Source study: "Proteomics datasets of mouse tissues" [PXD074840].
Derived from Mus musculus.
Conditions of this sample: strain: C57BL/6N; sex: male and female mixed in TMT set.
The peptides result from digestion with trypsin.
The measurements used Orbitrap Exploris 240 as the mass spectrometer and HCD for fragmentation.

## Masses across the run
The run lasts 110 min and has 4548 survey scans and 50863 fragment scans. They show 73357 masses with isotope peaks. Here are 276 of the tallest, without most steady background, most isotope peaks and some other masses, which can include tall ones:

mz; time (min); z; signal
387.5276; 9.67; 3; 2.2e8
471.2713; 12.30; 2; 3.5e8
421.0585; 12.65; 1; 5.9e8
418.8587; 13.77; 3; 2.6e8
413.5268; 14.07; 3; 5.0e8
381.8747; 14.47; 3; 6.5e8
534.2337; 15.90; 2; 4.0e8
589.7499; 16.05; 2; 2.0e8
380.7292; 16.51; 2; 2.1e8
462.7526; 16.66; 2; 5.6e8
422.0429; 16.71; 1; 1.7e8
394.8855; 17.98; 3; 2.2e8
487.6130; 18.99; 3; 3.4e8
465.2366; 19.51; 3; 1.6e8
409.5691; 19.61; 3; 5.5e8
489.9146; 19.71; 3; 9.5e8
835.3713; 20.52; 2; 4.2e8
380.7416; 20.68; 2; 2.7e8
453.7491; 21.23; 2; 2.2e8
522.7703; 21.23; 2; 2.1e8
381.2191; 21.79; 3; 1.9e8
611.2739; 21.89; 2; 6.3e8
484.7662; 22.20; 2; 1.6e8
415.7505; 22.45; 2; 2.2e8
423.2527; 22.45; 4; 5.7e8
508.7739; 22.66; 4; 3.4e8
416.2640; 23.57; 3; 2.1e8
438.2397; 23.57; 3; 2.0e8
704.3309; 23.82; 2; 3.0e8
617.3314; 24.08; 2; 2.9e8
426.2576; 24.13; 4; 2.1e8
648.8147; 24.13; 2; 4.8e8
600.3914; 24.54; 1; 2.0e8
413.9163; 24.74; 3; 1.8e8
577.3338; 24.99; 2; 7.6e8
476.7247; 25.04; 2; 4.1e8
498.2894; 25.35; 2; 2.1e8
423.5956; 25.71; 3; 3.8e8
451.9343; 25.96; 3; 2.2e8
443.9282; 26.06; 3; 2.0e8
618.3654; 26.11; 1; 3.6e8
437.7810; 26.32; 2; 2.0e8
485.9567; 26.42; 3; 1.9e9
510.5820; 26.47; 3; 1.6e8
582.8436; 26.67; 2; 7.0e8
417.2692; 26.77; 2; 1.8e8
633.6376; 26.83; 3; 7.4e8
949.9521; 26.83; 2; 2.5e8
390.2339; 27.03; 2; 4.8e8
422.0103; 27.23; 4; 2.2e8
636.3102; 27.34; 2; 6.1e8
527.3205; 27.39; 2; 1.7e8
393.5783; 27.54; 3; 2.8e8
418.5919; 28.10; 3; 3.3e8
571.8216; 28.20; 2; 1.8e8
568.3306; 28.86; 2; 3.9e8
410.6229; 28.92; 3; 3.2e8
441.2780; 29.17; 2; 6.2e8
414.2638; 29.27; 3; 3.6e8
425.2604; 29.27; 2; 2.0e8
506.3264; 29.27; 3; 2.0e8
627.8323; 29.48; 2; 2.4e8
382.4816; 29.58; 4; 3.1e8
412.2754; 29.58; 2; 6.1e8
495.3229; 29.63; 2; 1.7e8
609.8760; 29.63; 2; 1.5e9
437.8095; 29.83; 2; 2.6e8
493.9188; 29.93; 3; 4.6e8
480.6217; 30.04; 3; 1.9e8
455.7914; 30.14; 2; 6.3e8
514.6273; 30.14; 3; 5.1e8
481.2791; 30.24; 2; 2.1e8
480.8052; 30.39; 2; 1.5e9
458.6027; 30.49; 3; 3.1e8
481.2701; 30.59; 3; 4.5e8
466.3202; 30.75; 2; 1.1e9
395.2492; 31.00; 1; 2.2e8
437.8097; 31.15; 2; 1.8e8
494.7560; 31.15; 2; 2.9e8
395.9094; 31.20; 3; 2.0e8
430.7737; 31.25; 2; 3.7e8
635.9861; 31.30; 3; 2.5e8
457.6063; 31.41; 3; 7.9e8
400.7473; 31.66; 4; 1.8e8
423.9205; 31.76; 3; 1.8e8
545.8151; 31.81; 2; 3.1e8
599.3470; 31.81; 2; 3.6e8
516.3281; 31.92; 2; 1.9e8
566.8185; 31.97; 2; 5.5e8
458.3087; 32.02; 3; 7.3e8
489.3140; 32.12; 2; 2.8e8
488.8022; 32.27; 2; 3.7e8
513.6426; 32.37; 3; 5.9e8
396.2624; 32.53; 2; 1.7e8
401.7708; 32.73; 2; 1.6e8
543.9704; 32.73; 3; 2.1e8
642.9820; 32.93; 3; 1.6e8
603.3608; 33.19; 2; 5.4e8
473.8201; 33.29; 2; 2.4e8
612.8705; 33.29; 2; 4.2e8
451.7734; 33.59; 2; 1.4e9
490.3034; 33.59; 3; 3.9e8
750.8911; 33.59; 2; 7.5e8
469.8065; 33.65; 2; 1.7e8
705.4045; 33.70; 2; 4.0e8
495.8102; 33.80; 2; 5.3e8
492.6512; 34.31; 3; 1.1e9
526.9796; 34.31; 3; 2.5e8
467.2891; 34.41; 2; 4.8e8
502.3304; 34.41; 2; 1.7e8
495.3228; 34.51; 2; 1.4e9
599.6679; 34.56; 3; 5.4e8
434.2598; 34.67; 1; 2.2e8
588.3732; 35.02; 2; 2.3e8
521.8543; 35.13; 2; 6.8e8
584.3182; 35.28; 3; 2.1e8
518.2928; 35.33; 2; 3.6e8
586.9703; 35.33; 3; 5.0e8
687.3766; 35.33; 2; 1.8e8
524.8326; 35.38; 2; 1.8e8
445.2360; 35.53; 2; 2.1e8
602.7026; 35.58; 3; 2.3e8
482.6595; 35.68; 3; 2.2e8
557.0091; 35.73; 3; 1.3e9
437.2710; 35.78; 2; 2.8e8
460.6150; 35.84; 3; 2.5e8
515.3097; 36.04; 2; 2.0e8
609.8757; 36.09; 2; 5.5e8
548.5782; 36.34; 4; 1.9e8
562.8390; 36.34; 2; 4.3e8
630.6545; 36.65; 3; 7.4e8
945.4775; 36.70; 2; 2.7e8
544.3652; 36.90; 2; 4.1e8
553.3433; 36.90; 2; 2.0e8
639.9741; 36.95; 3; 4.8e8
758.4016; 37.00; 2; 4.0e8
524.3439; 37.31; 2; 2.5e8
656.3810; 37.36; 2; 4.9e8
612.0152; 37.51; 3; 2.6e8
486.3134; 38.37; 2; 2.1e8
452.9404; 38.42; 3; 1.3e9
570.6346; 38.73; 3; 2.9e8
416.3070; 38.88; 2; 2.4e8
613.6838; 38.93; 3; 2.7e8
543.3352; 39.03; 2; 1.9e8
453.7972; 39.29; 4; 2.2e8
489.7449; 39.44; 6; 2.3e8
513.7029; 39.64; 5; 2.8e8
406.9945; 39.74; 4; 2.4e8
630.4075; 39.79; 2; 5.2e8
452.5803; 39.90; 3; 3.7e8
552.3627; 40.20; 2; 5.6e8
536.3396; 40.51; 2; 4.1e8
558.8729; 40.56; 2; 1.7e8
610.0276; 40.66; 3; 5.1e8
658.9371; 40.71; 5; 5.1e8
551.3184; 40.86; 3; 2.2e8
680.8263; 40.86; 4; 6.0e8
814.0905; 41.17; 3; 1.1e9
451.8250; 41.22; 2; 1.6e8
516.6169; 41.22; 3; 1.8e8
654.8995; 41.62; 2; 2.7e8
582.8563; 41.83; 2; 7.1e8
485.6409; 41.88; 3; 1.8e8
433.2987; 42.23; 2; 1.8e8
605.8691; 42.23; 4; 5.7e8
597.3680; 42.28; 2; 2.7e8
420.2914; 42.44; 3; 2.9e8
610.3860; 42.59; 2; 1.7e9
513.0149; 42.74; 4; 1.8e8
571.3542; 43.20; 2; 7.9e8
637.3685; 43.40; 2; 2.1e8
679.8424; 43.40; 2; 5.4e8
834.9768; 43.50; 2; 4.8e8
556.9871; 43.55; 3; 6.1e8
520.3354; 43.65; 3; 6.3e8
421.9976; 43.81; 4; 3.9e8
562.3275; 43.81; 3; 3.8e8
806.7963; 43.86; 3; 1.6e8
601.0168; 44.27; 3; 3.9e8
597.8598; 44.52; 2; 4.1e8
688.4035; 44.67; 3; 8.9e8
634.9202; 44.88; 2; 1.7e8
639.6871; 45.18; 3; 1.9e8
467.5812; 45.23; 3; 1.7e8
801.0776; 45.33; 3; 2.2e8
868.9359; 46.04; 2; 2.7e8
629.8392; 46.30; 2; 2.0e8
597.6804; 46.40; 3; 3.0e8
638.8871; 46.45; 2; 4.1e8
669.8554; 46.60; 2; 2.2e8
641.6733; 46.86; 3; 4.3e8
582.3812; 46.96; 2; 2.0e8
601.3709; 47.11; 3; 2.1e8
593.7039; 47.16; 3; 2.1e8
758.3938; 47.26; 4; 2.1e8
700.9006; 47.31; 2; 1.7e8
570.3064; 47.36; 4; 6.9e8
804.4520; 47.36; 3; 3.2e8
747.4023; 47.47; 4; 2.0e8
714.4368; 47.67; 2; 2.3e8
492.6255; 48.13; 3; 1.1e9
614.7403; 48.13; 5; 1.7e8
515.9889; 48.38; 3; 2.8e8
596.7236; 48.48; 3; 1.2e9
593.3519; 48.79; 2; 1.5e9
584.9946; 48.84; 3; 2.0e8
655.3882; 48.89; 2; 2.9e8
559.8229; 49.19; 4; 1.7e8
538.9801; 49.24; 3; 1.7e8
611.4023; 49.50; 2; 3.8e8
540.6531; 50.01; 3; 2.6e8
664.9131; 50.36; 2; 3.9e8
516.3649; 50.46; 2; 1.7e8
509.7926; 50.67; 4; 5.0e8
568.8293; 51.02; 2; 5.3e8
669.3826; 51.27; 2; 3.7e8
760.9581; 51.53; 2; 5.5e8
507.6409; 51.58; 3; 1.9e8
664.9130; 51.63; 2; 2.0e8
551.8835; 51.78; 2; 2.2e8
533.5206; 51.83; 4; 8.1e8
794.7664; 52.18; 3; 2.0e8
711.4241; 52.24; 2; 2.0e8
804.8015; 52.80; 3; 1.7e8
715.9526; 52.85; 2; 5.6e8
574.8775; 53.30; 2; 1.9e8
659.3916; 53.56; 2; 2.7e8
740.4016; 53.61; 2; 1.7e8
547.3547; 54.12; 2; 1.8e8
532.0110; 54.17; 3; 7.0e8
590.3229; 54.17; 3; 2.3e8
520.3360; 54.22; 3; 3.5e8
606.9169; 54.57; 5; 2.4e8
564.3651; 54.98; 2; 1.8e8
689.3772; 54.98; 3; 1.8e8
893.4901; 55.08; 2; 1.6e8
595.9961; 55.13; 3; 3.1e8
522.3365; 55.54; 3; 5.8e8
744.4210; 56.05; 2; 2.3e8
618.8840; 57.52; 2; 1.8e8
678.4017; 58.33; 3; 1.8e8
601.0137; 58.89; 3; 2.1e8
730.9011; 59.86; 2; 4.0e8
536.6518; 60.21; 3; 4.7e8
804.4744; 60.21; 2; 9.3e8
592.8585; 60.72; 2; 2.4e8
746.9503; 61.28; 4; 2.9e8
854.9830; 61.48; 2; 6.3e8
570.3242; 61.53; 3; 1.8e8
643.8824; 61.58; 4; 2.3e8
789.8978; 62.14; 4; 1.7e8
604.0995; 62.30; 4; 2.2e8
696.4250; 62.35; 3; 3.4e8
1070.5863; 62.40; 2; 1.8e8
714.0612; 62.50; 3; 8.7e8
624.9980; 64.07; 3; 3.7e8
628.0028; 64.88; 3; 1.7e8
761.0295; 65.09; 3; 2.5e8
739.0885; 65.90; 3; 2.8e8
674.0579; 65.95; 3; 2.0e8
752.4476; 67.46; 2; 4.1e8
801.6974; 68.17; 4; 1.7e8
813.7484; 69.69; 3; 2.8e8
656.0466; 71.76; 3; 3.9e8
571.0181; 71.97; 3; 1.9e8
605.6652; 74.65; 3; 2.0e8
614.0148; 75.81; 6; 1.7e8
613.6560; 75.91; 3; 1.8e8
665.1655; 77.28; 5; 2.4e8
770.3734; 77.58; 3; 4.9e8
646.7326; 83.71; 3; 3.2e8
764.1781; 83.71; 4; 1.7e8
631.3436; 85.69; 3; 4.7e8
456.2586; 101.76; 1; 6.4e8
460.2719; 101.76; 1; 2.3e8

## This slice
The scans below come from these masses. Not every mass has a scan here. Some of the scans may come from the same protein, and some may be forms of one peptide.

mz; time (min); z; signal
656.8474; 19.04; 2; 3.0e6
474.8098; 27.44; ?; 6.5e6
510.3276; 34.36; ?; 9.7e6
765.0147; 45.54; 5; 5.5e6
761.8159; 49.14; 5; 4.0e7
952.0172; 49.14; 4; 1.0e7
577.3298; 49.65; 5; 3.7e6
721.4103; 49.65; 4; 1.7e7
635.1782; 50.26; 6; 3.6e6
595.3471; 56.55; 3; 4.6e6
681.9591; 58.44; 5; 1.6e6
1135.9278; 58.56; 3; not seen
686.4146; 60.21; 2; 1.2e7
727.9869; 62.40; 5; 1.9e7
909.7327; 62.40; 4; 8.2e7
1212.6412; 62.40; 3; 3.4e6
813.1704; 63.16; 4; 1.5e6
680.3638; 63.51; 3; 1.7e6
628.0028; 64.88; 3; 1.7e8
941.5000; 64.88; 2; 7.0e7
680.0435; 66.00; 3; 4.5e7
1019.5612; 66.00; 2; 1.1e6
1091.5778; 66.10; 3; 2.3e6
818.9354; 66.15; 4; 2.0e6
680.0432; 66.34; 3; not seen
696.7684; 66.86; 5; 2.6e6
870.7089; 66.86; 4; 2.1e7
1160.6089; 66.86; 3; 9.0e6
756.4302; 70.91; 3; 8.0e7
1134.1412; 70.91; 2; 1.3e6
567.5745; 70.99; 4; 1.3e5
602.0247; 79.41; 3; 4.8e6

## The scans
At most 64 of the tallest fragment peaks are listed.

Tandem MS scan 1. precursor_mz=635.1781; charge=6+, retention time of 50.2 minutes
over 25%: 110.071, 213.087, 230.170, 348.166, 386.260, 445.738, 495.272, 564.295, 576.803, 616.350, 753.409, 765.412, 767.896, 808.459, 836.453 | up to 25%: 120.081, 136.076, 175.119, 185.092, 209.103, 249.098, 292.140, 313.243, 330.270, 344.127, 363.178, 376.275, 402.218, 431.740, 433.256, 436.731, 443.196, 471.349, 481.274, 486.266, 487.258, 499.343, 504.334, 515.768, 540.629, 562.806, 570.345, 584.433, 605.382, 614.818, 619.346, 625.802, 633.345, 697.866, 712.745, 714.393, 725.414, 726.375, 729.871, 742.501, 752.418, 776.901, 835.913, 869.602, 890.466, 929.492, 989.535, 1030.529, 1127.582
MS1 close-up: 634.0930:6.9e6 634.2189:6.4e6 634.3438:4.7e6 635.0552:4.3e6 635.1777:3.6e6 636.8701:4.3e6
ID: (tmt)-ALSDHHVYLEGTLLK(tmt)PN(deam)MVTPGHAC(cam)TQK(tmt)
Probability correct: 95%
Lower-ranked matches: none in contention
Source protein: Fructose-bisphosphate aldolase A (Aldoa, P05064)
Peak identities:
110.071  immonium H
136.076  immonium Y
185.092  int PN(deam)-28
209.103  int HA
213.087  int PN(deam)
230.170  tag ion
292.140  int PGH
344.127  int PN(deam)M
363.178  int PGHA
376.275  y1
436.731  b6-18^2
443.196  int PN(deam)MV
445.738  b6^2
471.349  int LK(tmt)
486.266  b7-18^2
487.258  y6^2
495.272  b7^2
504.334  y2
515.768  y7^2
564.295  y8^2
570.345  int K(tmt)PN(deam)
576.803  b8^2
584.433  int LLK(tmt)
605.382  y3
614.818  y9^2
616.350  b4
633.345  b9^2
697.866  b10^2
712.745  b15^3
714.393  y15^3
725.414  a5
726.375  b11^2
729.871  y11^2
753.409  b5
765.412  y4
767.896  b12-18^2
776.901  b12^2
835.913  y13^2
836.453  y5
890.466  b6
989.535  b7
1030.529  y7
1127.582  y8

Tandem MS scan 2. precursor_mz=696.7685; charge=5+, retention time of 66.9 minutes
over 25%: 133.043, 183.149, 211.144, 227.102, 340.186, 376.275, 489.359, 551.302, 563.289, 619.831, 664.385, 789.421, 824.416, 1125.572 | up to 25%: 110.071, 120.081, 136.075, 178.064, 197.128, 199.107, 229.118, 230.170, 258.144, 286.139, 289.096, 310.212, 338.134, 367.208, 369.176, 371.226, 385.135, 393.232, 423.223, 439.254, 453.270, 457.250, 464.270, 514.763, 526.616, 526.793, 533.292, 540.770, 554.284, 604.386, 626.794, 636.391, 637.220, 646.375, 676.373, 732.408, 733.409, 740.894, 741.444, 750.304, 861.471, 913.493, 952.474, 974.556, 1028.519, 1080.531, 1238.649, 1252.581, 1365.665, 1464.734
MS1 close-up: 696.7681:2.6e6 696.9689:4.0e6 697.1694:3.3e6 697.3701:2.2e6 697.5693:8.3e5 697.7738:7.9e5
ID: (tmt)-YASIC(cam)QQN(deam)GIVPIVEPEILPDGDHDLK(tmt)
Probability correct: 95%
Lower-ranked matches: none in contention
Source protein: Fructose-bisphosphate aldolase A (Aldoa, P05064) (or a close relative)
Peak identities:
110.071  immonium H
133.043  immonium C(cam)
136.075  immonium Y
183.149  int PI-28
197.128  int VP
199.107  int EP-28
211.144  int PI
227.102  int EP
229.118  int VE
230.170  tag ion
286.139  int N(deam)GI
289.096  int C(cam)Q
310.212  int IVP
340.186  int PEI
371.226  y4^2
376.275  y1
385.135  int PDGD
393.232  b1
439.254  int PIVE
453.270  int PEIL
457.250  y6^2
464.270  b2
489.359  y2
514.763  y7^2
526.616  y12^3
533.292  b3-18
551.302  b3
554.284  y8-18^2
563.289  y8^2
604.386  y3
619.831  y9^2
636.391  a4
637.220  int PDGDHD
646.375  b4-18
664.385  b4
676.373  y10^2
740.894  y11^2
741.444  y4
789.421  y12^2
824.416  b5
913.493  y6
952.474  b6
1028.519  y7
1080.531  b7
1125.572  y8
1238.649  y9
1252.581  b9
1365.665  b10
1464.734  b11

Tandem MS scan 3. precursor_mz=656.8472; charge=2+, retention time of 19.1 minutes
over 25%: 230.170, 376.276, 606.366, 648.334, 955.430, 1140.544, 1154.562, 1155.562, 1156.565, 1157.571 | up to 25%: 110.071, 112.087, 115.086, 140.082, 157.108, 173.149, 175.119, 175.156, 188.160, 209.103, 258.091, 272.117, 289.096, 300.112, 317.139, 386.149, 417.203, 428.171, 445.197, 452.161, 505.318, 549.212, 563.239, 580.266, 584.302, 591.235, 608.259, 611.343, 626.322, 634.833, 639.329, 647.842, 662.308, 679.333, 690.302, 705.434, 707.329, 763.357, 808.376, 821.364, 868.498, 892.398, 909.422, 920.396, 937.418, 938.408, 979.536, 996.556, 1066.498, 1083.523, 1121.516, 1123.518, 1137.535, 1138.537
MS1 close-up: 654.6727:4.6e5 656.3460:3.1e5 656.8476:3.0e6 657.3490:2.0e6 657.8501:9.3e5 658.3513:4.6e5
ID: RC(cam)QYVTEK(tmt)
Probability correct: 99%
Lower-ranked matches: none in contention
Source protein: Fructose-bisphosphate aldolase A (Aldoa, P05064) (or a close relative)
Peak identities:
112.087  immonium R-17
230.170  tag ion
289.096  int C(cam)Q
300.112  b2-17
317.139  b2
376.276  y1
417.203  a3
428.171  b3-17
445.197  b3
452.161  int C(cam)QY
505.318  y2
580.266  a4
591.235  b4-17
606.366  y3
608.259  b4
647.842  p-18^2
648.334  p-17^2
679.333  a5
690.302  b5-17
705.434  y4
707.329  b5
808.376  b6
868.498  y5
909.422  a7
920.396  b7-17
937.418  b7
979.536  y6-17
996.556  y6

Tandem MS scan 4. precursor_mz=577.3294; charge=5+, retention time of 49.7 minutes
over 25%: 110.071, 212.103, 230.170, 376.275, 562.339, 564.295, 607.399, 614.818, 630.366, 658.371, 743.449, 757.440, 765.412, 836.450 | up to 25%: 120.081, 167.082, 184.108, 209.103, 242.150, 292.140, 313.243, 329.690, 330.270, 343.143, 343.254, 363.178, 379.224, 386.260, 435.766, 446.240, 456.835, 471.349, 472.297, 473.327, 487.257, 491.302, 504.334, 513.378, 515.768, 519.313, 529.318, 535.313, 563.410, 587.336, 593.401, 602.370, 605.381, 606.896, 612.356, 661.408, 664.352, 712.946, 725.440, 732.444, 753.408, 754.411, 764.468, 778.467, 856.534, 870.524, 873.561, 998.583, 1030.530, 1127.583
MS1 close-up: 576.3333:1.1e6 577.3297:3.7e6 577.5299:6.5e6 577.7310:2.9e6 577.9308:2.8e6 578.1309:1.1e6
Relative to scan 1, the neutral mass is about 923.41 Da lighter. Shared peaks include that scan's y4, y5, y6^2, y7, y7^2, y8, y8^2 and y9^2.
ID: (tmt)-LEGTLLK(tmt)PNMVTPGHAC(cam)TQK(tmt)
Probability correct: 99%
Lower-ranked matches: none in contention
Source protein: Fructose-bisphosphate aldolase A (Aldoa, P05064)
Peak identities:
110.071  immonium H
184.108  int PN-28
209.103  int HA
212.103  int PN
230.170  tag ion
292.140  int PGH
343.143  int PNM
343.254  b1
363.178  int PGHA
376.275  y1
471.349  int LK(tmt)
472.297  b2
487.257  y6^2
504.334  y2
515.768  y7^2
529.318  b3
564.295  y8^2
602.370  a4
605.381  y3
607.399  b7^2
612.356  b4-18
614.818  y9^2
630.366  b4
664.352  y10^2
712.946  b9^2
725.440  b5-18
743.449  b5
765.412  y4
778.467  b10^2
836.450  y5
856.534  b6
1030.530  y7
1127.583  y8

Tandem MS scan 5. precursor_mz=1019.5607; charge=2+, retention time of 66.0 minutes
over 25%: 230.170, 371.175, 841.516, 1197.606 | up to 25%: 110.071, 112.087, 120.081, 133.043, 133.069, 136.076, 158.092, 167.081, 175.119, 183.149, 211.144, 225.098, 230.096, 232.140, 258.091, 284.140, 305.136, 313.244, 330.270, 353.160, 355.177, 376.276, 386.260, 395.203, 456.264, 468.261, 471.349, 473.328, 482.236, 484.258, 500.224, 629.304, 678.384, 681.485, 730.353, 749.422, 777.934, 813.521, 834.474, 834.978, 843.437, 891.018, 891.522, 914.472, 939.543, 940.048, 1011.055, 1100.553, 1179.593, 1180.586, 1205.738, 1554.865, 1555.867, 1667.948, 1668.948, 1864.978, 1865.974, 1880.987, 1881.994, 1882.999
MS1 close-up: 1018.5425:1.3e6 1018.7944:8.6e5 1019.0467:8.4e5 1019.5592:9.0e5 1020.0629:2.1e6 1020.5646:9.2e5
ID: C(cam)PLLK(tmt)PWALTFSYGR
Probability correct: 99%
Lower-ranked matches: none in contention
Source protein: Fructose-bisphosphate aldolase A (Aldoa, P05064)
Peak identities:
112.087  immonium R-17
120.081  immonium F
133.043  a1
136.076  immonium Y
158.092  y1-17
175.119  y1
183.149  int PL-28
211.144  int PL
230.096  a2
230.170  tag ion
232.140  y2
258.091  b2
284.140  int PW
353.160  b3-18
355.177  int PWA
371.175  b3
395.203  y3
456.264  a4
468.261  int PWAL
471.349  int LK(tmt)
482.236  y4
484.258  b4
629.304  y5
681.485  int PLLK(tmt)
730.353  y6
777.934  y11^2
813.521  a5
834.474  y12^2
834.978  y12^2 isotope
841.516  b5
843.437  y7
891.018  y13^2
891.522  y13^2 isotope
914.472  y8
939.543  y14^2
940.048  y14^2 isotope
1011.055  p-17^2
1100.553  y9
1179.593  y10-18
1180.586  y10-17
1197.606  y10
1554.865  y11
1555.867  y11 isotope
1667.948  y12
1668.948  y12 isotope

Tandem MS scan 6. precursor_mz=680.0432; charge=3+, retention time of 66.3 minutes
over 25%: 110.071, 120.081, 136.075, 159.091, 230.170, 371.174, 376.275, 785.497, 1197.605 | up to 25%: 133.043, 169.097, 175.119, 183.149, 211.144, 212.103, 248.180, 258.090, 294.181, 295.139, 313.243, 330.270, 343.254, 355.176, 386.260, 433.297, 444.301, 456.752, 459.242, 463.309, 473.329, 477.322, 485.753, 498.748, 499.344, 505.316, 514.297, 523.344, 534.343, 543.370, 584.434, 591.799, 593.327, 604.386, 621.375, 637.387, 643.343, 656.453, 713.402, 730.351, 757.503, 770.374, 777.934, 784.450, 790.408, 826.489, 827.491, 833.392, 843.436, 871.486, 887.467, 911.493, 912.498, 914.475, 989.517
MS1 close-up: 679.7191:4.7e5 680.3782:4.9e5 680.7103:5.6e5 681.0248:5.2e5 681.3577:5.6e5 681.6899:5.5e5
Same neutral mass as scan 5, in a different charge state and at about the same time. The peaks in common include that scan's b2, b3, y1, y6, y7, y8, y10 and y11^2.
ID: C(cam)PLLK(tmt)PWALTFSYGR
Probability correct: 85%
Lower-ranked matches: none in contention
Source protein: Fructose-bisphosphate aldolase A (Aldoa, P05064)
Peak identities:
120.081  immonium F
133.043  a1
136.075  immonium Y
159.091  immonium W
175.119  y1
230.170  tag ion
258.090  b2
355.176  int PWA
371.174  b3
584.434  int LLK(tmt)
730.351  y6
777.934  y11^2
843.436  y7
914.475  y8
1197.605  y10

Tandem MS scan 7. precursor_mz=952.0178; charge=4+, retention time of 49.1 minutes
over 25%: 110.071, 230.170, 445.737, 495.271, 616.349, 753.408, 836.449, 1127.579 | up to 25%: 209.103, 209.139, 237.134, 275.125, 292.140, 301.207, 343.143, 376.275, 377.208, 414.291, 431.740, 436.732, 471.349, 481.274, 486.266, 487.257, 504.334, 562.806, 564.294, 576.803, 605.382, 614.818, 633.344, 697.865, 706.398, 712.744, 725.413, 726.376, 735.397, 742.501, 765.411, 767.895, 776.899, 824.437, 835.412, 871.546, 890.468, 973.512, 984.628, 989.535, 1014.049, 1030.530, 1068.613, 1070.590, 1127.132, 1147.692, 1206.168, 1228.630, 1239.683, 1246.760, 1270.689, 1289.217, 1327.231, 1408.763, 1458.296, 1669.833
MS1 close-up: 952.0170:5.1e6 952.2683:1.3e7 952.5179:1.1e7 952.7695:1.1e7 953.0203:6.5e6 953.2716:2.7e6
Relative to scan 1, the neutral mass is about 0.98 Da lighter. The peaks in common include that scan's y3, y4, y5, y6^2, y7, y8, y8^2 and y9^2.
ID: (tmt)-ALSDHHVYLEGTLLK(tmt)PNMVTPGHAC(cam)TQK(tmt)
Probability correct: 99%
Lower-ranked matches: none in contention
Source protein: Fructose-bisphosphate aldolase A (Aldoa, P05064)
Peak identities:
110.071  immonium H
209.103  int HA
209.139  int HV-28
230.170  tag ion
237.134  int HV
275.125  int HH
292.140  int PGH
301.207  b1
343.143  int PNM
376.275  y1
377.208  b5^2
414.291  b2
436.732  b6-18^2
445.737  b6^2
471.349  int LK(tmt)
486.266  b7-18^2
487.257  y6^2
495.271  b7^2
504.334  y2
564.294  y8^2
576.803  b8^2
605.382  y3
614.818  y9^2
616.349  b4
633.344  b9^2
697.865  b10^2
712.744  b15^3
725.413  a5
726.376  b11^2
735.397  b5-18
753.408  b5
765.411  y4
767.895  b12-18^2
776.899  b12^2
824.437  b13-18^2
836.449  y5
890.468  b6
973.512  y6
989.535  b7
1014.049  y14^2
1030.530  y7
1068.613  b15^2
1070.590  y15^2
1127.132  y16^2
1127.579  y8
1206.168  y18^2
1228.630  y9
1239.683  b18^2
1270.689  y19^2
1289.217  b19^2
1327.231  y20^2
1408.763  y21^2
1458.296  y22^2
1669.833  y13

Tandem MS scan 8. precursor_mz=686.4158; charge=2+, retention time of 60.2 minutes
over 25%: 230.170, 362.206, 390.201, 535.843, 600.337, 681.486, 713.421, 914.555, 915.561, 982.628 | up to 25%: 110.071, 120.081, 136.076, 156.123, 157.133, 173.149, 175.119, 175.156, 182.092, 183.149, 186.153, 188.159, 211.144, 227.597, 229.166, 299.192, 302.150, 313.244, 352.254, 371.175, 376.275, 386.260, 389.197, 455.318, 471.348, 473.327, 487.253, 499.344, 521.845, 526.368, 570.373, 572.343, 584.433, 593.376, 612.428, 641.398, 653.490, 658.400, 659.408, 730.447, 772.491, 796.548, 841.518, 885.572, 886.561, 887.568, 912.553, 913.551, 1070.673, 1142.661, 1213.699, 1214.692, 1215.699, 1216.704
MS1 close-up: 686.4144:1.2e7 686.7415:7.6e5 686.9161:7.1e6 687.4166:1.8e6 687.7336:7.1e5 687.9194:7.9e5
ID: (tmt)-C(cam)PLLK(tmt)PW
Probability correct: 95%
Lower-ranked matches: none in contention
Source protein: Fructose-bisphosphate aldolase A (Aldoa, P05064)
Peak identities:
183.149  int PL-28
211.144  int PL
230.170  tag ion
302.150  y2
362.206  a1
390.201  b1
455.318  int K(tmt)P
471.348  int LK(tmt)
487.253  b2
535.843  b5^2
572.343  a3
584.433  int LLK(tmt)
600.337  b3
641.398  y3-18
659.408  y3
681.486  int PLLK(tmt)
713.421  b4
772.491  y4
885.572  y5
982.628  y6
1070.673  b5

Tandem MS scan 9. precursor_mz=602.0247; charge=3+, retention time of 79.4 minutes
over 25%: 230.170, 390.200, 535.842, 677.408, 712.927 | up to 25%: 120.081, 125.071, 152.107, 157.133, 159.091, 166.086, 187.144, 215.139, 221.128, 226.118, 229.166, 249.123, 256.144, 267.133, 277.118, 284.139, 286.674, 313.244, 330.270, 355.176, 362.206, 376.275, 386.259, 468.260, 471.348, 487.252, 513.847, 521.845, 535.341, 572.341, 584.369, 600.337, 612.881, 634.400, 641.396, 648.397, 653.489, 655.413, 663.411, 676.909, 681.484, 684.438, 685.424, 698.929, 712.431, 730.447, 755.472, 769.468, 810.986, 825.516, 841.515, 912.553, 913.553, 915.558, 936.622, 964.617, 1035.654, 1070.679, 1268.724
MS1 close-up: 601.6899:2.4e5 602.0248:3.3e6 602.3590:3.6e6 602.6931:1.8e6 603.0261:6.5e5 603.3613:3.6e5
Compared with scan 8, this peptide measures about 432.24 Da heavier. Recurring here: scan 8's b1, b2, b3, b5 and b5^2.
ID: (tmt)-C(cam)PLLK(tmt)PWALTF
Probability correct: 99%
Lower-ranked matches: none in contention
Source protein: Fructose-bisphosphate aldolase A (Aldoa, P05064)
Peak identities:
120.081  immonium F
159.091  immonium W
166.086  y1
187.144  int LT-28
215.139  int LT
230.170  tag ion
249.123  y2-18
256.144  int PW-28
267.133  y2
284.139  int PW
355.176  int PWA
362.206  a1
390.200  b1
468.260  int PWAL
471.348  int LK(tmt)
487.252  b2
535.842  b5^2
572.341  a3
584.369  b6^2
600.337  b3
641.396  int K(tmt)PW
677.408  b7^2
681.484  int PLLK(tmt)
698.929  y10-18^2
712.431  int K(tmt)PWA
712.927  b8^2
769.468  b9^2
810.986  b10-18^2
964.617  int PLLK(tmt)PW
1070.679  b5

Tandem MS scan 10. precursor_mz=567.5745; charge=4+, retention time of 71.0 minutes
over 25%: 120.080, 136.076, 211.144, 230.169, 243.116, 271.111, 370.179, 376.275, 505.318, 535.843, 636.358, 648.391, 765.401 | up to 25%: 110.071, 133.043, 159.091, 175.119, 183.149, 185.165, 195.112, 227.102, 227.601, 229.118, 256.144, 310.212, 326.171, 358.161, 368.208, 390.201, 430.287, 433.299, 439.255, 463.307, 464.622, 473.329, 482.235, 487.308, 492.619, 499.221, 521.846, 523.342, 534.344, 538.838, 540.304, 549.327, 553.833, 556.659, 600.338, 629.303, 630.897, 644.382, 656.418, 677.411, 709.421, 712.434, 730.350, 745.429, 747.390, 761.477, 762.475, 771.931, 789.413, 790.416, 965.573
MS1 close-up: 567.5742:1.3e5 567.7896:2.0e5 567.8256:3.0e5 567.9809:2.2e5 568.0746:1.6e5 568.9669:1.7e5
Against scan 6, the neutral mass is about 229.16 Da heavier. The peaks in common include that scan's y1 and y6. Shifted by that mass: scan 6's b3 to 600.338.
ID: (tmt)-C(cam)PLLK(tmt)PWALTFSYGR
Probability correct: 99%
Lower-ranked matches: none in contention
Source protein: Fructose-bisphosphate aldolase A (Aldoa, P05064)
Peak identities:
120.080  immonium F
133.043  immonium C(cam)
136.076  immonium Y
159.091  immonium W
175.119  y1
230.169  tag ion
390.201  b1
482.235  y4
499.221  int TFSY
535.843  b5^2
556.659  y12^3
600.338  b3
629.303  y5
677.411  b7^2
712.434  int K(tmt)PWA
730.350  y6

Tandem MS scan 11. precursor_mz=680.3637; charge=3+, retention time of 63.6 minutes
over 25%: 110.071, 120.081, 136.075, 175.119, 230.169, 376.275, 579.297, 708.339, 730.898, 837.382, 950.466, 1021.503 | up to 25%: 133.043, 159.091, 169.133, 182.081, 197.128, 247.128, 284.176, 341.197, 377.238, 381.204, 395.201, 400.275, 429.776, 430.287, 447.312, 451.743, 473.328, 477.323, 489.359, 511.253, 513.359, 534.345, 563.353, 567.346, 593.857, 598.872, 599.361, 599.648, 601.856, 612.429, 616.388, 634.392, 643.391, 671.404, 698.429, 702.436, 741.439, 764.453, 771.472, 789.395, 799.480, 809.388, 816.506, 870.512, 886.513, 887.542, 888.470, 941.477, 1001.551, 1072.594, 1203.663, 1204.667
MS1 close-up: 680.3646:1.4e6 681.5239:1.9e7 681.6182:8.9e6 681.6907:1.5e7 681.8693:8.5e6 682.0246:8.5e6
ID: (tmt)-FSN(deam)EEIAMATVTALRR
Probability correct: 99%
Lower-ranked matches: none in contention
Source protein: Fructose-bisphosphate aldolase A (Aldoa, P05064)
Peak identities:
120.081  immonium F
175.119  y1
230.169  tag ion
377.238  b1
579.297  b3
599.361  y5-17
601.856  y11^2
616.388  y5
698.429  y6-17
708.339  b4
730.898  y13^2
799.480  y7-17
809.388  a5
816.506  y7
837.382  b5
870.512  y8-17
887.542  y8
950.466  b6
1001.551  y9-17
1021.503  b7
1072.594  y10-17

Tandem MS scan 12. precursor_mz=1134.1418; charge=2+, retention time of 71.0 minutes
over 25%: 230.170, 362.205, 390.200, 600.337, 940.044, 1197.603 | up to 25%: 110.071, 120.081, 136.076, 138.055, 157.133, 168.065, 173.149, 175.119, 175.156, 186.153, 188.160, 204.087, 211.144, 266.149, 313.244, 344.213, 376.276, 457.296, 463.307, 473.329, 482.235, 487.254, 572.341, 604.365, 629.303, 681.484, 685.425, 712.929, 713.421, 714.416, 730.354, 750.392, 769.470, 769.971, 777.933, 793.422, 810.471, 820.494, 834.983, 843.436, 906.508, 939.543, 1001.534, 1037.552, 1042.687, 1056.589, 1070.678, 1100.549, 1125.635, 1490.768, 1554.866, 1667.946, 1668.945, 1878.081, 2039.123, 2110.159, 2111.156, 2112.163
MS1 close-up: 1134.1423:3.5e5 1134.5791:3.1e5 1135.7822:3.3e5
The same neutral mass as scan 10, at another charge and at about the same time. The peaks in common include scan 10's b1, b3, y1, y4, y5 and y6.
ID: (tmt)-C(cam)PLLK(tmt)PWALTFSYGR
Probability correct: 99%
Lower-ranked matches: none in contention
Source protein: Fructose-bisphosphate aldolase A (Aldoa, P05064)
Peak identities:
120.081  immonium F
136.076  immonium Y
175.119  y1
211.144  int PL
230.170  tag ion
362.205  a1
390.200  b1
482.235  y4
487.254  b2
572.341  a3
600.337  b3
629.303  y5
681.484  int PLLK(tmt)
685.425  a4
712.929  b8^2
713.421  b4
730.354  y6
769.470  b9^2
769.971  b9^2 isotope
777.933  y11^2
843.436  y7
939.543  y14^2
940.044  y14^2 isotope
1042.687  a5
1070.678  b5
1100.549  y9
1125.635  p-17^2
1197.603  y10
1554.866  y11
1667.946  y12
1668.945  y12 isotope
1878.081  y14

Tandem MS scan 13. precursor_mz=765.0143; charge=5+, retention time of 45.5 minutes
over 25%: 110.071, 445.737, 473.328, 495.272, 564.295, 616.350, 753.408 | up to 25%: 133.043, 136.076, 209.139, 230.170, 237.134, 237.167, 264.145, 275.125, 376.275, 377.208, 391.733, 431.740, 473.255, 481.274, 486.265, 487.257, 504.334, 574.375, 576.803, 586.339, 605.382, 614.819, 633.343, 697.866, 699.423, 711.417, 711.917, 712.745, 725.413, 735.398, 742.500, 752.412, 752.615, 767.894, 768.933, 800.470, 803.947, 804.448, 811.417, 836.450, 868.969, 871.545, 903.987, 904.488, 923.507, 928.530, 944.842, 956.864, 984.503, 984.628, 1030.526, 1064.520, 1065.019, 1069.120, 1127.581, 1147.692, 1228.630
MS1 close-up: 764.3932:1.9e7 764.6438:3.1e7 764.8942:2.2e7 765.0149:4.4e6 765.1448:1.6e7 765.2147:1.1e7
Against scan 7, this peptide measures about 15.99 Da heavier. Recurring here: scan 7's y3, y5, y6^2, y7, y8, y8^2, y9 and y9^2.
ID: (tmt)-ALSDHHVYLEGTLLK(tmt)PNM(ox)VTPGHAC(cam)TQK(tmt)
Probability correct: 99%
Lower-ranked matches: none in contention
Source protein: Fructose-bisphosphate aldolase A (Aldoa, P05064)
Peak identities:
110.071  immonium H
133.043  immonium C(cam)
136.076  immonium Y
209.139  int HV-28
230.170  tag ion
237.134  int HV
275.125  int HH
376.275  y1
377.208  b5^2
445.737  b6^2
473.328  a3
486.265  b7-18^2
487.257  y6^2
495.272  b7^2
504.334  y2
564.295  y8^2
576.803  b8^2
605.382  y3
614.819  y9^2
616.350  b4
633.343  b9^2
697.866  b10^2
712.745  b15^3
725.413  a5
735.398  b5-18
753.408  b5
767.894  b12-18^2
836.450  y5
944.842  y21^3
1030.526  y7
1127.581  y8
1228.630  y9

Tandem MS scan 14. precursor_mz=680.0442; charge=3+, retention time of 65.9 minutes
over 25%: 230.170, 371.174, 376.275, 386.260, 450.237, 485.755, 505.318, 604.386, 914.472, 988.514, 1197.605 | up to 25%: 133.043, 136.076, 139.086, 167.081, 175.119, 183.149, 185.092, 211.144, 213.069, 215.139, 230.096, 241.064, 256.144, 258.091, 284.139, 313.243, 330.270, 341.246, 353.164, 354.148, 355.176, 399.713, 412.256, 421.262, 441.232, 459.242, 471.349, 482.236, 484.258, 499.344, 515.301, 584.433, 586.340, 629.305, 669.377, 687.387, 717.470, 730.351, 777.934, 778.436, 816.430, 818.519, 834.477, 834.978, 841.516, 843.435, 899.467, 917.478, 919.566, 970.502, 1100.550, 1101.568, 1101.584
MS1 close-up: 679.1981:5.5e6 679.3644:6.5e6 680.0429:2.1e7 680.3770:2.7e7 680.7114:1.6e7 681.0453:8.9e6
Same precursor as scan 6 and at about the same time. Recurring here: scan 6's b2, b3, y1, y6, y7, y8, y10 and y11^2.
ID: C(cam)PLLK(tmt)PWALTFSYGR
Probability correct: 99%
Lower-ranked matches: none in contention
Source protein: Fructose-bisphosphate aldolase A (Aldoa, P05064)
Peak identities:
133.043  a1
136.076  immonium Y
175.119  y1
230.096  a2
230.170  tag ion
258.091  b2
353.164  b3-18
355.176  int PWA
371.174  b3
412.256  b5-18^2
421.262  b5^2
482.236  y4
484.258  b4
584.433  int LLK(tmt)
629.305  y5
730.351  y6
777.934  y11^2
778.436  y11^2 isotope
834.477  y12^2
834.978  y12^2 isotope
841.516  b5
843.435  y7
914.472  y8
1100.550  y9
1197.605  y10

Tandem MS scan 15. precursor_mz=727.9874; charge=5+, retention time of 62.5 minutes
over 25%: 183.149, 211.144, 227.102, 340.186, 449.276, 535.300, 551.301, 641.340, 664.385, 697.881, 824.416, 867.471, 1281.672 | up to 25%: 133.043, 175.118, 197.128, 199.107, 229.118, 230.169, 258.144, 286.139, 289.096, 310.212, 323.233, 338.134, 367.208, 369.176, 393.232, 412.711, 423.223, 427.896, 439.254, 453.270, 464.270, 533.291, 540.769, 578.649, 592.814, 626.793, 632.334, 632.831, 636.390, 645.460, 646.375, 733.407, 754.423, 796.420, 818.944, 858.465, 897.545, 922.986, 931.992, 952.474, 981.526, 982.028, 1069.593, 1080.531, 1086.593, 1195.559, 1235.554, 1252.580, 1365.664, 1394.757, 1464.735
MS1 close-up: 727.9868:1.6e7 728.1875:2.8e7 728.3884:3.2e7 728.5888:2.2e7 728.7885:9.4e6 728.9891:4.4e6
Relative to scan 2, the neutral mass is about 156.09 Da heavier. Recurring here: scan 2's b3, b4, b5, b6, b7, b9, b10 and b11. Shifted by that mass, divided by the ion's charge: scan 2's y2 to 645.460 (y3 here), y4 to 897.545 (y5 here), y4^2 to 449.276 (y5^2 here), y6 to 1069.593 (y7 here), y6^2 to 535.300 (y7^2 here).
ID: (tmt)-YASIC(cam)QQN(deam)GIVPIVEPEILPDGDHDLK(tmt)R
Probability correct: 98%
Lower-ranked matches: none in contention
Source protein: Fructose-bisphosphate aldolase A (Aldoa, P05064) (or a close relative)
Peak identities:
133.043  immonium C(cam)
175.118  y1
183.149  int PI-28
197.128  int VP
199.107  int EP-28
211.144  int PI
227.102  int EP
229.118  int VE
230.169  tag ion
286.139  int N(deam)GI
289.096  int C(cam)Q
310.212  int IVP
323.233  y3^2
340.186  int PEI
393.232  b1
427.896  y9^3
439.254  int PIVE
449.276  y5^2
453.270  int PEIL
464.270  b2
533.291  b3-18
535.300  y7^2
551.301  b3
578.649  y13^3
592.814  y8^2
632.334  y9-18^2
632.831  y9-17^2
636.390  a4
641.340  y9^2
645.460  y3
646.375  b4-18
664.385  b4
697.881  y10^2
754.423  y11^2
796.420  a5
818.944  y12^2
824.416  b5
858.465  y13-18^2
867.471  y13^2
897.545  y5
922.986  y14-18^2
931.992  y14^2
952.474  b6
981.526  y15^2
982.028  y15^2 isotope
1069.593  y7
1080.531  b7
1086.593  y17^2
1195.559  b8
1235.554  b9-17
1252.580  b9
1281.672  y9
1365.664  b10
1394.757  y10
1464.735  b11

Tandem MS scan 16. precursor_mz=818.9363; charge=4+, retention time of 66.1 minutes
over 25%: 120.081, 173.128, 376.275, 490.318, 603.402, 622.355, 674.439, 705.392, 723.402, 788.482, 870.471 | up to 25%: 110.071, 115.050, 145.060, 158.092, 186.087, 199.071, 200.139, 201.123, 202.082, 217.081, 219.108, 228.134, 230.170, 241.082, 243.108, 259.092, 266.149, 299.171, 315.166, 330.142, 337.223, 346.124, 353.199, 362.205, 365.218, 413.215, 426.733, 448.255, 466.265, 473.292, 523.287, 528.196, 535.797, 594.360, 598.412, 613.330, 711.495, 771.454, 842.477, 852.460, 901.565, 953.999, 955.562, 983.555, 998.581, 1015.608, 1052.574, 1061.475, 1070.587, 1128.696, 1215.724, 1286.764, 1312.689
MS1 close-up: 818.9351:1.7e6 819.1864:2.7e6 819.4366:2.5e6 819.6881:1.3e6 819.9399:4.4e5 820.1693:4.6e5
ID: TVPPAVTGVTFLSGGQSEEEASINLNAINK(tmt)
Probability correct: 90%
Lower-ranked matches: none in contention
Source protein: Fructose-bisphosphate aldolase A (Aldoa, P05064)
Peak identities:
115.050  int GG
120.081  immonium F
145.060  int SG
158.092  int GQ-28
173.128  a2
186.087  int GQ
199.071  int SE-18
200.139  int IN-28
201.123  b2
202.082  int SGG
217.081  int SE
228.134  int IN
230.170  tag ion
241.082  int EE-18
243.108  int GGQ
259.092  int EE
266.149  int PPA
299.171  int LNA
315.166  int SIN
330.142  int SGGQ
346.124  int SEE
362.205  int TFL
365.218  int VPPA
376.275  y1
413.215  int NLNA
448.255  b5-18
466.265  b5
473.292  y2-17
490.318  y2
523.287  int PPAVTG
603.402  y3
674.439  y4
705.392  b8-18
723.402  b8
771.454  y5-17
788.482  y5
901.565  y6
998.581  y7-17
1015.608  y7
1052.574  b11-18
1070.587  b11
1128.696  y8
1215.724  y9
1286.764  y10

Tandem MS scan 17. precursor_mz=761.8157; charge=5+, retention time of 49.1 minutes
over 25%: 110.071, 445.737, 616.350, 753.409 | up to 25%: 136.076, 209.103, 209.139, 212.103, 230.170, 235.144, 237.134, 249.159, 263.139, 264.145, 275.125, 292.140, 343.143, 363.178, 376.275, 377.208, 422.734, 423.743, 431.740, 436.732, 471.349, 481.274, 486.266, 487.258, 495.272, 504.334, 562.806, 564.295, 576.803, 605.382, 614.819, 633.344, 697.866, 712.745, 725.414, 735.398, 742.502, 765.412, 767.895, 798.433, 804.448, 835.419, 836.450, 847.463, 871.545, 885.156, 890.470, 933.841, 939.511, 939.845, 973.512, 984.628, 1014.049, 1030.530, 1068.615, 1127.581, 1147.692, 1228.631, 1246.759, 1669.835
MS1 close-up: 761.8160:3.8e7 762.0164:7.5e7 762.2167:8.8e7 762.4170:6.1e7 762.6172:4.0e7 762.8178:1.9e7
Same neutral mass as scan 7, at another charge and at about the same time. Recurring here: scan 7's y6^2, y7, y8, y8^2, y9, y9^2, y13 and y14^2.
ID: (tmt)-ALSDHHVYLEGTLLK(tmt)PNMVTPGHAC(cam)TQK(tmt)
Probability correct: 99%
Lower-ranked matches: none in contention
Source protein: Fructose-bisphosphate aldolase A (Aldoa, P05064)
Peak identities:
110.071  immonium H
136.076  immonium Y
209.103  int HA
209.139  int HV-28
212.103  int PN
230.170  tag ion
235.144  int VY-28
237.134  int HV
263.139  int VY
275.125  int HH
292.140  int PGH
343.143  int PNM
363.178  int PGHA
376.275  y1
377.208  b5^2
436.732  b6-18^2
445.737  b6^2
471.349  int LK(tmt)
486.266  b7-18^2
487.258  y6^2
495.272  b7^2
504.334  y2
564.295  y8^2
576.803  b8^2
605.382  y3
614.819  y9^2
616.350  b4
633.344  b9^2
697.866  b10^2
712.745  b15^3
725.414  a5
735.398  b5-18
753.409  b5
765.412  y4
767.895  b12-18^2
804.448  y18^3
835.419  y13^2
836.450  y5
847.463  y19^3
885.156  y20^3
890.470  b6
939.511  y21^3
939.845  y21^3 isotope
973.512  y6
1014.049  y14^2
1030.530  y7
1068.615  b15^2
1127.581  y8
1228.631  y9
1669.835  y13

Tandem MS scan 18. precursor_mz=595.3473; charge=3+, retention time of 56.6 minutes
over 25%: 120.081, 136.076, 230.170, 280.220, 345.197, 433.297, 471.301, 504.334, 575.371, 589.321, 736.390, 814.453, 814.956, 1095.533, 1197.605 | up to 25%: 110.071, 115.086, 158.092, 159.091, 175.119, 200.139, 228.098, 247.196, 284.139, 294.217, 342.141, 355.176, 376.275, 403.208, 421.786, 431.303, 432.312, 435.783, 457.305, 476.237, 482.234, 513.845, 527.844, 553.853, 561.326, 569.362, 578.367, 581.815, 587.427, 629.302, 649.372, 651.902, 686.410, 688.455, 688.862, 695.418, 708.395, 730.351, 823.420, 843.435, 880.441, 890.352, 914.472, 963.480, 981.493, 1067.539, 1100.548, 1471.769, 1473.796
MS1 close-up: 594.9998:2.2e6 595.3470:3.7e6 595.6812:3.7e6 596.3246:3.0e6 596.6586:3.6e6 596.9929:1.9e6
Against scan 5, this peptide measures about 254.09 Da lighter. Shared peaks include that scan's y1, y4, y5, y6, y7, y8, y9 and y10. Shifted by that mass: that scan's b5 to 587.427 (b1 here).
ID: (tmt)-K(tmt)PWALTFSYGR
Probability correct: 99%
Lower-ranked matches: none in contention
Source protein: Fructose-bisphosphate aldolase A (Aldoa, P05064)
Peak identities:
120.081  immonium F
136.076  immonium Y
158.092  y1-17
159.091  immonium W
175.119  y1
230.170  tag ion
294.217  b1^2
355.176  int PWA
435.783  b3^2
471.301  b4^2
482.234  y4
527.844  b5^2
569.362  b6-18^2
578.367  b6^2
587.427  b1
629.302  y5
651.902  b7^2
686.410  b8-18^2
695.418  b8^2
730.351  y6
843.435  y7
914.472  y8
1100.548  y9
1197.605  y10

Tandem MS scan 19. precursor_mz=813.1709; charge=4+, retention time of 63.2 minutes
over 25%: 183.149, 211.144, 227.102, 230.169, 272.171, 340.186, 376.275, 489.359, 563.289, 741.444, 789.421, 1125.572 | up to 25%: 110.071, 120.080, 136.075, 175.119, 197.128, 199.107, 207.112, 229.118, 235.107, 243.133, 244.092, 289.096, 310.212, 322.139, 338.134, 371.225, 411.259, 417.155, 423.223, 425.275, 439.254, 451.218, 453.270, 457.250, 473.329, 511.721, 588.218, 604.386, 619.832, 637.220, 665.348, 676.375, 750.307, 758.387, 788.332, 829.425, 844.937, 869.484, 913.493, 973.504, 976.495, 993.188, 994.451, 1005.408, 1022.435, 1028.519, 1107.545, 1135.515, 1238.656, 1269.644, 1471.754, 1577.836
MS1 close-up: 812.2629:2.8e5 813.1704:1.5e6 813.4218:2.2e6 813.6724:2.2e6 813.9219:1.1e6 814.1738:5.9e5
Against scan 2, the neutral mass is about 230.15 Da lighter. The peaks in common include that scan's y6^2, y7, y8, y8^2, y9, y9^2, y10^2 and y12^2. Moved by the same mass: scan 2's b9 to 1022.435, b10 to 1135.515.
ID: YASIC(cam)QQNGIVPIVEPEILPDGDHDLK(tmt)
Probability correct: 99%
Lower-ranked matches: none in contention
Source protein: Fructose-bisphosphate aldolase A (Aldoa, P05064) (or a close relative)
Peak identities:
110.071  immonium H
136.075  immonium Y
183.149  int PI-28
197.128  int VP
199.107  int EP-28
207.112  a2
211.144  int PI
227.102  int EP
229.118  int VE
230.169  tag ion
235.107  b2
243.133  int EI
289.096  int C(cam)Q
310.212  int IVP
322.139  b3
340.186  int PEI
371.225  y4^2
376.275  y1
417.155  int C(cam)QQ
439.254  int PIVE
453.270  int PEIL
457.250  y6^2
489.359  y2
563.289  y8^2
604.386  y3
619.832  y9^2
637.220  int PDGDHD
665.348  int PIVEPE
676.375  y10^2
741.444  y4
789.421  y12^2
844.937  y13-18^2
913.493  y6
1005.408  b9-17
1022.435  b9
1028.519  y7
1125.572  y8
1135.515  b10
1238.656  y9
1577.836  y12

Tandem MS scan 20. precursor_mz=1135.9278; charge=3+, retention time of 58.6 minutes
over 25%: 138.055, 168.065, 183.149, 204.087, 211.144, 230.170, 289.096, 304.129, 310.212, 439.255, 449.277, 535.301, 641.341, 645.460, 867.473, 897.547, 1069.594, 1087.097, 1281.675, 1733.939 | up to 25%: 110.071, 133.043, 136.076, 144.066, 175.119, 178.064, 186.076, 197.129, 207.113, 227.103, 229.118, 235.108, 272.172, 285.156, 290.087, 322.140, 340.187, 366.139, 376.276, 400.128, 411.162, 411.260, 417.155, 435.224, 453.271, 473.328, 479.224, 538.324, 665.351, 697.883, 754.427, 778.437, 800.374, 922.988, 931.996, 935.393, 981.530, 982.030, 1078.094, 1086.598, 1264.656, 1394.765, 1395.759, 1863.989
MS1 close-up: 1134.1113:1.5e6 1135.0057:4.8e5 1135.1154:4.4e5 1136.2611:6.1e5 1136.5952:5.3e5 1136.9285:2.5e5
Compared with scan 19, this peptide measures about 156.11 Da heavier. Shared peaks include that scan's b2 and b3. Shifted by that mass, divided by the ion's charge: scan 19's y2 to 645.460 (y3 here), y4 to 897.547 (y5 here), y4^2 to 449.277 (y5^2 here), y6 to 1069.594 (y7 here), y6^2 to 535.301 (y7^2 here).
ID: YASIC(cam)QQNGIVPIVEPEILPDGDHDLK(tmt)R
Probability correct: 99%
Lower-ranked matches: none in contention
Source protein: Fructose-bisphosphate aldolase A (Aldoa, P05064) (or a close relative)
Peak identities:
110.071  immonium H
133.043  immonium C(cam)
136.076  immonium Y
175.119  y1
183.149  int PI-28
197.129  int VP
207.113  a2
211.144  int PI
227.103  int EP
229.118  int VE
230.170  tag ion
235.108  b2
285.156  int NGI
289.096  int C(cam)Q
304.129  b3-18
310.212  int IVP
322.140  b3
340.187  int PEI
417.155  int C(cam)QQ
435.224  b4
439.255  int PIVE
449.277  y5^2
453.271  int PEIL
535.301  y7^2
641.341  y9^2
645.460  y3
665.351  int PIVEPE
697.883  y10^2
754.427  y11^2
867.473  y13^2
897.547  y5
922.988  y14-18^2
931.996  y14^2
981.530  y15^2
982.030  y15^2 isotope
1069.594  y7
1086.598  y17^2
1087.097  y17^2 isotope
1264.656  y9-17
1281.675  y9
1394.765  y10
1395.759  y10 isotope
1733.939  y13

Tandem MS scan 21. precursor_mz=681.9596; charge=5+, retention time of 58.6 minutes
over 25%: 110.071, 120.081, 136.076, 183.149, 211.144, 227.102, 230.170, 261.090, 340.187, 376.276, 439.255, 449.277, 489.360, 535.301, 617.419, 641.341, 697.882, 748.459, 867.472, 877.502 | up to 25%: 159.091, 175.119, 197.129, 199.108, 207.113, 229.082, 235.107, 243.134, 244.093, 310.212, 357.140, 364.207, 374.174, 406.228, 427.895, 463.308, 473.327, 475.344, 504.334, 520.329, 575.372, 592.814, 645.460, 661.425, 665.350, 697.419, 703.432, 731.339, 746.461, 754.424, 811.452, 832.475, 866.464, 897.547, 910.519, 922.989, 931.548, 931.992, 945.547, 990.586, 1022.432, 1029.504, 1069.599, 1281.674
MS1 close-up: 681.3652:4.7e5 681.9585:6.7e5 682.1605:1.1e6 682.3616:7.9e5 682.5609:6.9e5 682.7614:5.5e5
The same neutral mass as scan 20, in a different charge state and at about the same time. Recurring here: that scan's y7, y7^2, y9, y9^2, y10^2, y11^2, y13^2 and y14^2.
ID: YASIC(cam)QQNGIVPIVEPEILPDGDHDLK(tmt)R
Probability correct: 90%
Lower-ranked matches: none in contention
Source protein: Fructose-bisphosphate aldolase A (Aldoa, P05064) (or a close relative)
Peak identities:
110.071  immonium H
136.076  immonium Y
175.119  y1
207.113  a2
230.170  tag ion
235.107  b2
310.212  int IVP
340.187  int PEI
427.895  y9^3
439.255  int PIVE
449.277  y5^2
535.301  y7^2
592.814  y8^2
641.341  y9^2
645.460  y3
665.350  int PIVEPE
697.882  y10^2
754.424  y11^2
867.472  y13^2
897.547  y5
922.989  y14-18^2
931.992  y14^2
1022.432  b9
1069.599  y7
1281.674  y9

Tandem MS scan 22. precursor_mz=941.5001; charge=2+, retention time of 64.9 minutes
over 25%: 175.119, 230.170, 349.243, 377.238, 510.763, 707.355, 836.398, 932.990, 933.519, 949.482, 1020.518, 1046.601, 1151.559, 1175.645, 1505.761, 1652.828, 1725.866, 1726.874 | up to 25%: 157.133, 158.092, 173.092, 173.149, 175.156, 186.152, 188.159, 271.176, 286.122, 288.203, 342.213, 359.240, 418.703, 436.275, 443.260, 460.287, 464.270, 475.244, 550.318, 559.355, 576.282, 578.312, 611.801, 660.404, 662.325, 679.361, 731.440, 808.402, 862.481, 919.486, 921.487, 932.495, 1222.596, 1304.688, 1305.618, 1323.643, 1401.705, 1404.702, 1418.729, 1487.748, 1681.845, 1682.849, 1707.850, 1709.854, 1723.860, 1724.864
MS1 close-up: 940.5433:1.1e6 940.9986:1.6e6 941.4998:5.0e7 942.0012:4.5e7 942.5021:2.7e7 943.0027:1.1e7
ID: (tmt)-FSNEEIAMATVTALR
Probability correct: 99%
Lower-ranked matches: none in contention
Source protein: Fructose-bisphosphate aldolase A (Aldoa, P05064)
Peak identities:
158.092  y1-17
173.092  int AT
175.119  y1
230.170  tag ion
271.176  y2-17
288.203  y2
342.213  y3-17
349.243  a1
359.240  y3
377.238  b1
436.275  a2
443.260  y4-17
460.287  y4
464.270  b2
550.318  a3
559.355  y5
578.312  b3
660.404  y6
679.361  a4
707.355  b4
731.440  y7
808.402  a5
836.398  b5
862.481  y8
921.487  a6
932.495  p-18^2
932.990  p-17^2
933.519  y9
949.482  b6
1020.518  b7
1046.601  y10
1151.559  b8
1175.645  y11
1222.596  b9
1304.688  y12
1323.643  b10
1401.705  y13-17
1404.702  b11-18
1418.729  y13
1487.748  y14-18
1505.761  y14

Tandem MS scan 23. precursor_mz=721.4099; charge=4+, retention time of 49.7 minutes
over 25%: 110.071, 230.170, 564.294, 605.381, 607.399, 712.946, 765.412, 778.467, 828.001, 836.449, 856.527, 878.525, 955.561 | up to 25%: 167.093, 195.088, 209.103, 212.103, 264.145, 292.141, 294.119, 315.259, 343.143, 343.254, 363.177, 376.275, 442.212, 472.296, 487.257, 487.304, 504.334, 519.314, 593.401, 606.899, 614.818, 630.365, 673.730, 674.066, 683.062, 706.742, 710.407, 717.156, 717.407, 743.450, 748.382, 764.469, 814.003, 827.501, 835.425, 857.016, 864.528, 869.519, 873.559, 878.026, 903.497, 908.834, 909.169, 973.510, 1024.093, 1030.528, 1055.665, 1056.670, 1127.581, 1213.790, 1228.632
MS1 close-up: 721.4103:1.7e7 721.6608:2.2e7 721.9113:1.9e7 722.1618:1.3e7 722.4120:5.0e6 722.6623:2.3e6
The same neutral mass as scan 4, in a different charge state and at about the same time. Shared peaks include that scan's y3, y4, y5, y6^2, y7, y8, y8^2 and y9^2.
ID: (tmt)-LEGTLLK(tmt)PNMVTPGHAC(cam)TQK(tmt)
Probability correct: 99%
Lower-ranked matches: none in contention
Source protein: Fructose-bisphosphate aldolase A (Aldoa, P05064)
Peak identities:
110.071  immonium H
167.093  int GH-28
195.088  int GH
209.103  int HA
212.103  int PN
230.170  tag ion
292.141  int PGH
315.259  a1
343.143  int PNM
343.254  b1
363.177  int PGHA
376.275  y1
442.212  int PNMV
472.296  b2
487.257  y6^2
487.304  y2-17
504.334  y2
564.294  y8^2
605.381  y3
607.399  b7^2
614.818  y9^2
630.365  b4
683.062  b15^3
706.742  b16^3
712.946  b9^2
717.156  p-17^4
717.407  p-17^4 isotope
743.450  b5
748.382  y4-17
765.412  y4
778.467  b10^2
828.001  b11^2
835.425  y13^2
836.449  y5
856.527  b6
869.519  b12-18^2
878.525  b12^2
955.561  b14^2
973.510  y6
1024.093  b15^2
1030.528  y7
1127.581  y8
1213.790  b7
1228.632  y9

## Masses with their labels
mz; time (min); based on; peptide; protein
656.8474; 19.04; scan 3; RC(cam)QYVTEK(tmt); Aldoa (or a close relative)
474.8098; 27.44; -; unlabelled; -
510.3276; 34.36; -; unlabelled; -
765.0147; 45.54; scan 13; (tmt)-ALSDHHVYLEGTLLK(tmt)PNM(ox)VTPGHAC(cam)TQK(tmt); Aldoa
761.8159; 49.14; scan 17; (tmt)-ALSDHHVYLEGTLLK(tmt)PNMVTPGHAC(cam)TQK(tmt); Aldoa
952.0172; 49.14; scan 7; (tmt)-ALSDHHVYLEGTLLK(tmt)PNMVTPGHAC(cam)TQK(tmt); Aldoa
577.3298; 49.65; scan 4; (tmt)-LEGTLLK(tmt)PNMVTPGHAC(cam)TQK(tmt); Aldoa
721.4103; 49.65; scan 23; (tmt)-LEGTLLK(tmt)PNMVTPGHAC(cam)TQK(tmt); Aldoa
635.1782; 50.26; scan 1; (tmt)-ALSDHHVYLEGTLLK(tmt)PN(deam)MVTPGHAC(cam)TQK(tmt); Aldoa
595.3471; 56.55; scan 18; (tmt)-K(tmt)PWALTFSYGR; Aldoa
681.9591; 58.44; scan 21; YASIC(cam)QQNGIVPIVEPEILPDGDHDLK(tmt)R; Aldoa (or a close relative)
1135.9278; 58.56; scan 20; YASIC(cam)QQNGIVPIVEPEILPDGDHDLK(tmt)R; Aldoa (or a close relative)
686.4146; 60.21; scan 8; (tmt)-C(cam)PLLK(tmt)PW; Aldoa
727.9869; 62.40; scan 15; (tmt)-YASIC(cam)QQN(deam)GIVPIVEPEILPDGDHDLK(tmt)R; Aldoa (or a close relative)
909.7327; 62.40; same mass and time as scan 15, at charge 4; (tmt)-YASIC(cam)QQN(deam)GIVPIVEPEILPDGDHDLK(tmt)R; Aldoa (or a close relative)
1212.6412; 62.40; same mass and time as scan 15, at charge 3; (tmt)-YASIC(cam)QQN(deam)GIVPIVEPEILPDGDHDLK(tmt)R; Aldoa (or a close relative)
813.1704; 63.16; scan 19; YASIC(cam)QQNGIVPIVEPEILPDGDHDLK(tmt); Aldoa (or a close relative)
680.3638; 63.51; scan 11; (tmt)-FSN(deam)EEIAMATVTALRR; Aldoa
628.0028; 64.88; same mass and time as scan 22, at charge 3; (tmt)-FSNEEIAMATVTALR; Aldoa
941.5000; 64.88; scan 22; (tmt)-FSNEEIAMATVTALR; Aldoa
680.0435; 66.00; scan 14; C(cam)PLLK(tmt)PWALTFSYGR; Aldoa
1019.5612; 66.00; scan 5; C(cam)PLLK(tmt)PWALTFSYGR; Aldoa
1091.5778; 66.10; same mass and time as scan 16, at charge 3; TVPPAVTGVTFLSGGQSEEEASINLNAINK(tmt); Aldoa
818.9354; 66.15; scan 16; TVPPAVTGVTFLSGGQSEEEASINLNAINK(tmt); Aldoa
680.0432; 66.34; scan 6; C(cam)PLLK(tmt)PWALTFSYGR; Aldoa
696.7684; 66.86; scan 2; (tmt)-YASIC(cam)QQN(deam)GIVPIVEPEILPDGDHDLK(tmt); Aldoa (or a close relative)
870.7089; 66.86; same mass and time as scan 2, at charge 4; (tmt)-YASIC(cam)QQN(deam)GIVPIVEPEILPDGDHDLK(tmt); Aldoa (or a close relative)
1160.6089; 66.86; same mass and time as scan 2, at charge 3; (tmt)-YASIC(cam)QQN(deam)GIVPIVEPEILPDGDHDLK(tmt); Aldoa (or a close relative)
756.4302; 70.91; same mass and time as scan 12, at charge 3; (tmt)-C(cam)PLLK(tmt)PWALTFSYGR; Aldoa
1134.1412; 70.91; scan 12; (tmt)-C(cam)PLLK(tmt)PWALTFSYGR; Aldoa
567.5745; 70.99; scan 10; (tmt)-C(cam)PLLK(tmt)PWALTFSYGR; Aldoa
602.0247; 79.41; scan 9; (tmt)-C(cam)PLLK(tmt)PWALTF; Aldoa

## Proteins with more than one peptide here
- Scans 1, 2, 3, 4, 5, 6, 7, 8, 9, 10, 11, 12, 13, 14, 15, 16, 17, 18, 19, 20, 21, 22 and 23: 12 peptides of Fructose-bisphosphate aldolase A (Aldoa, P05064). These scans cover residues 174-208 and 216-304 of its 364 residues. 3 of the peptides could also come from a close relative.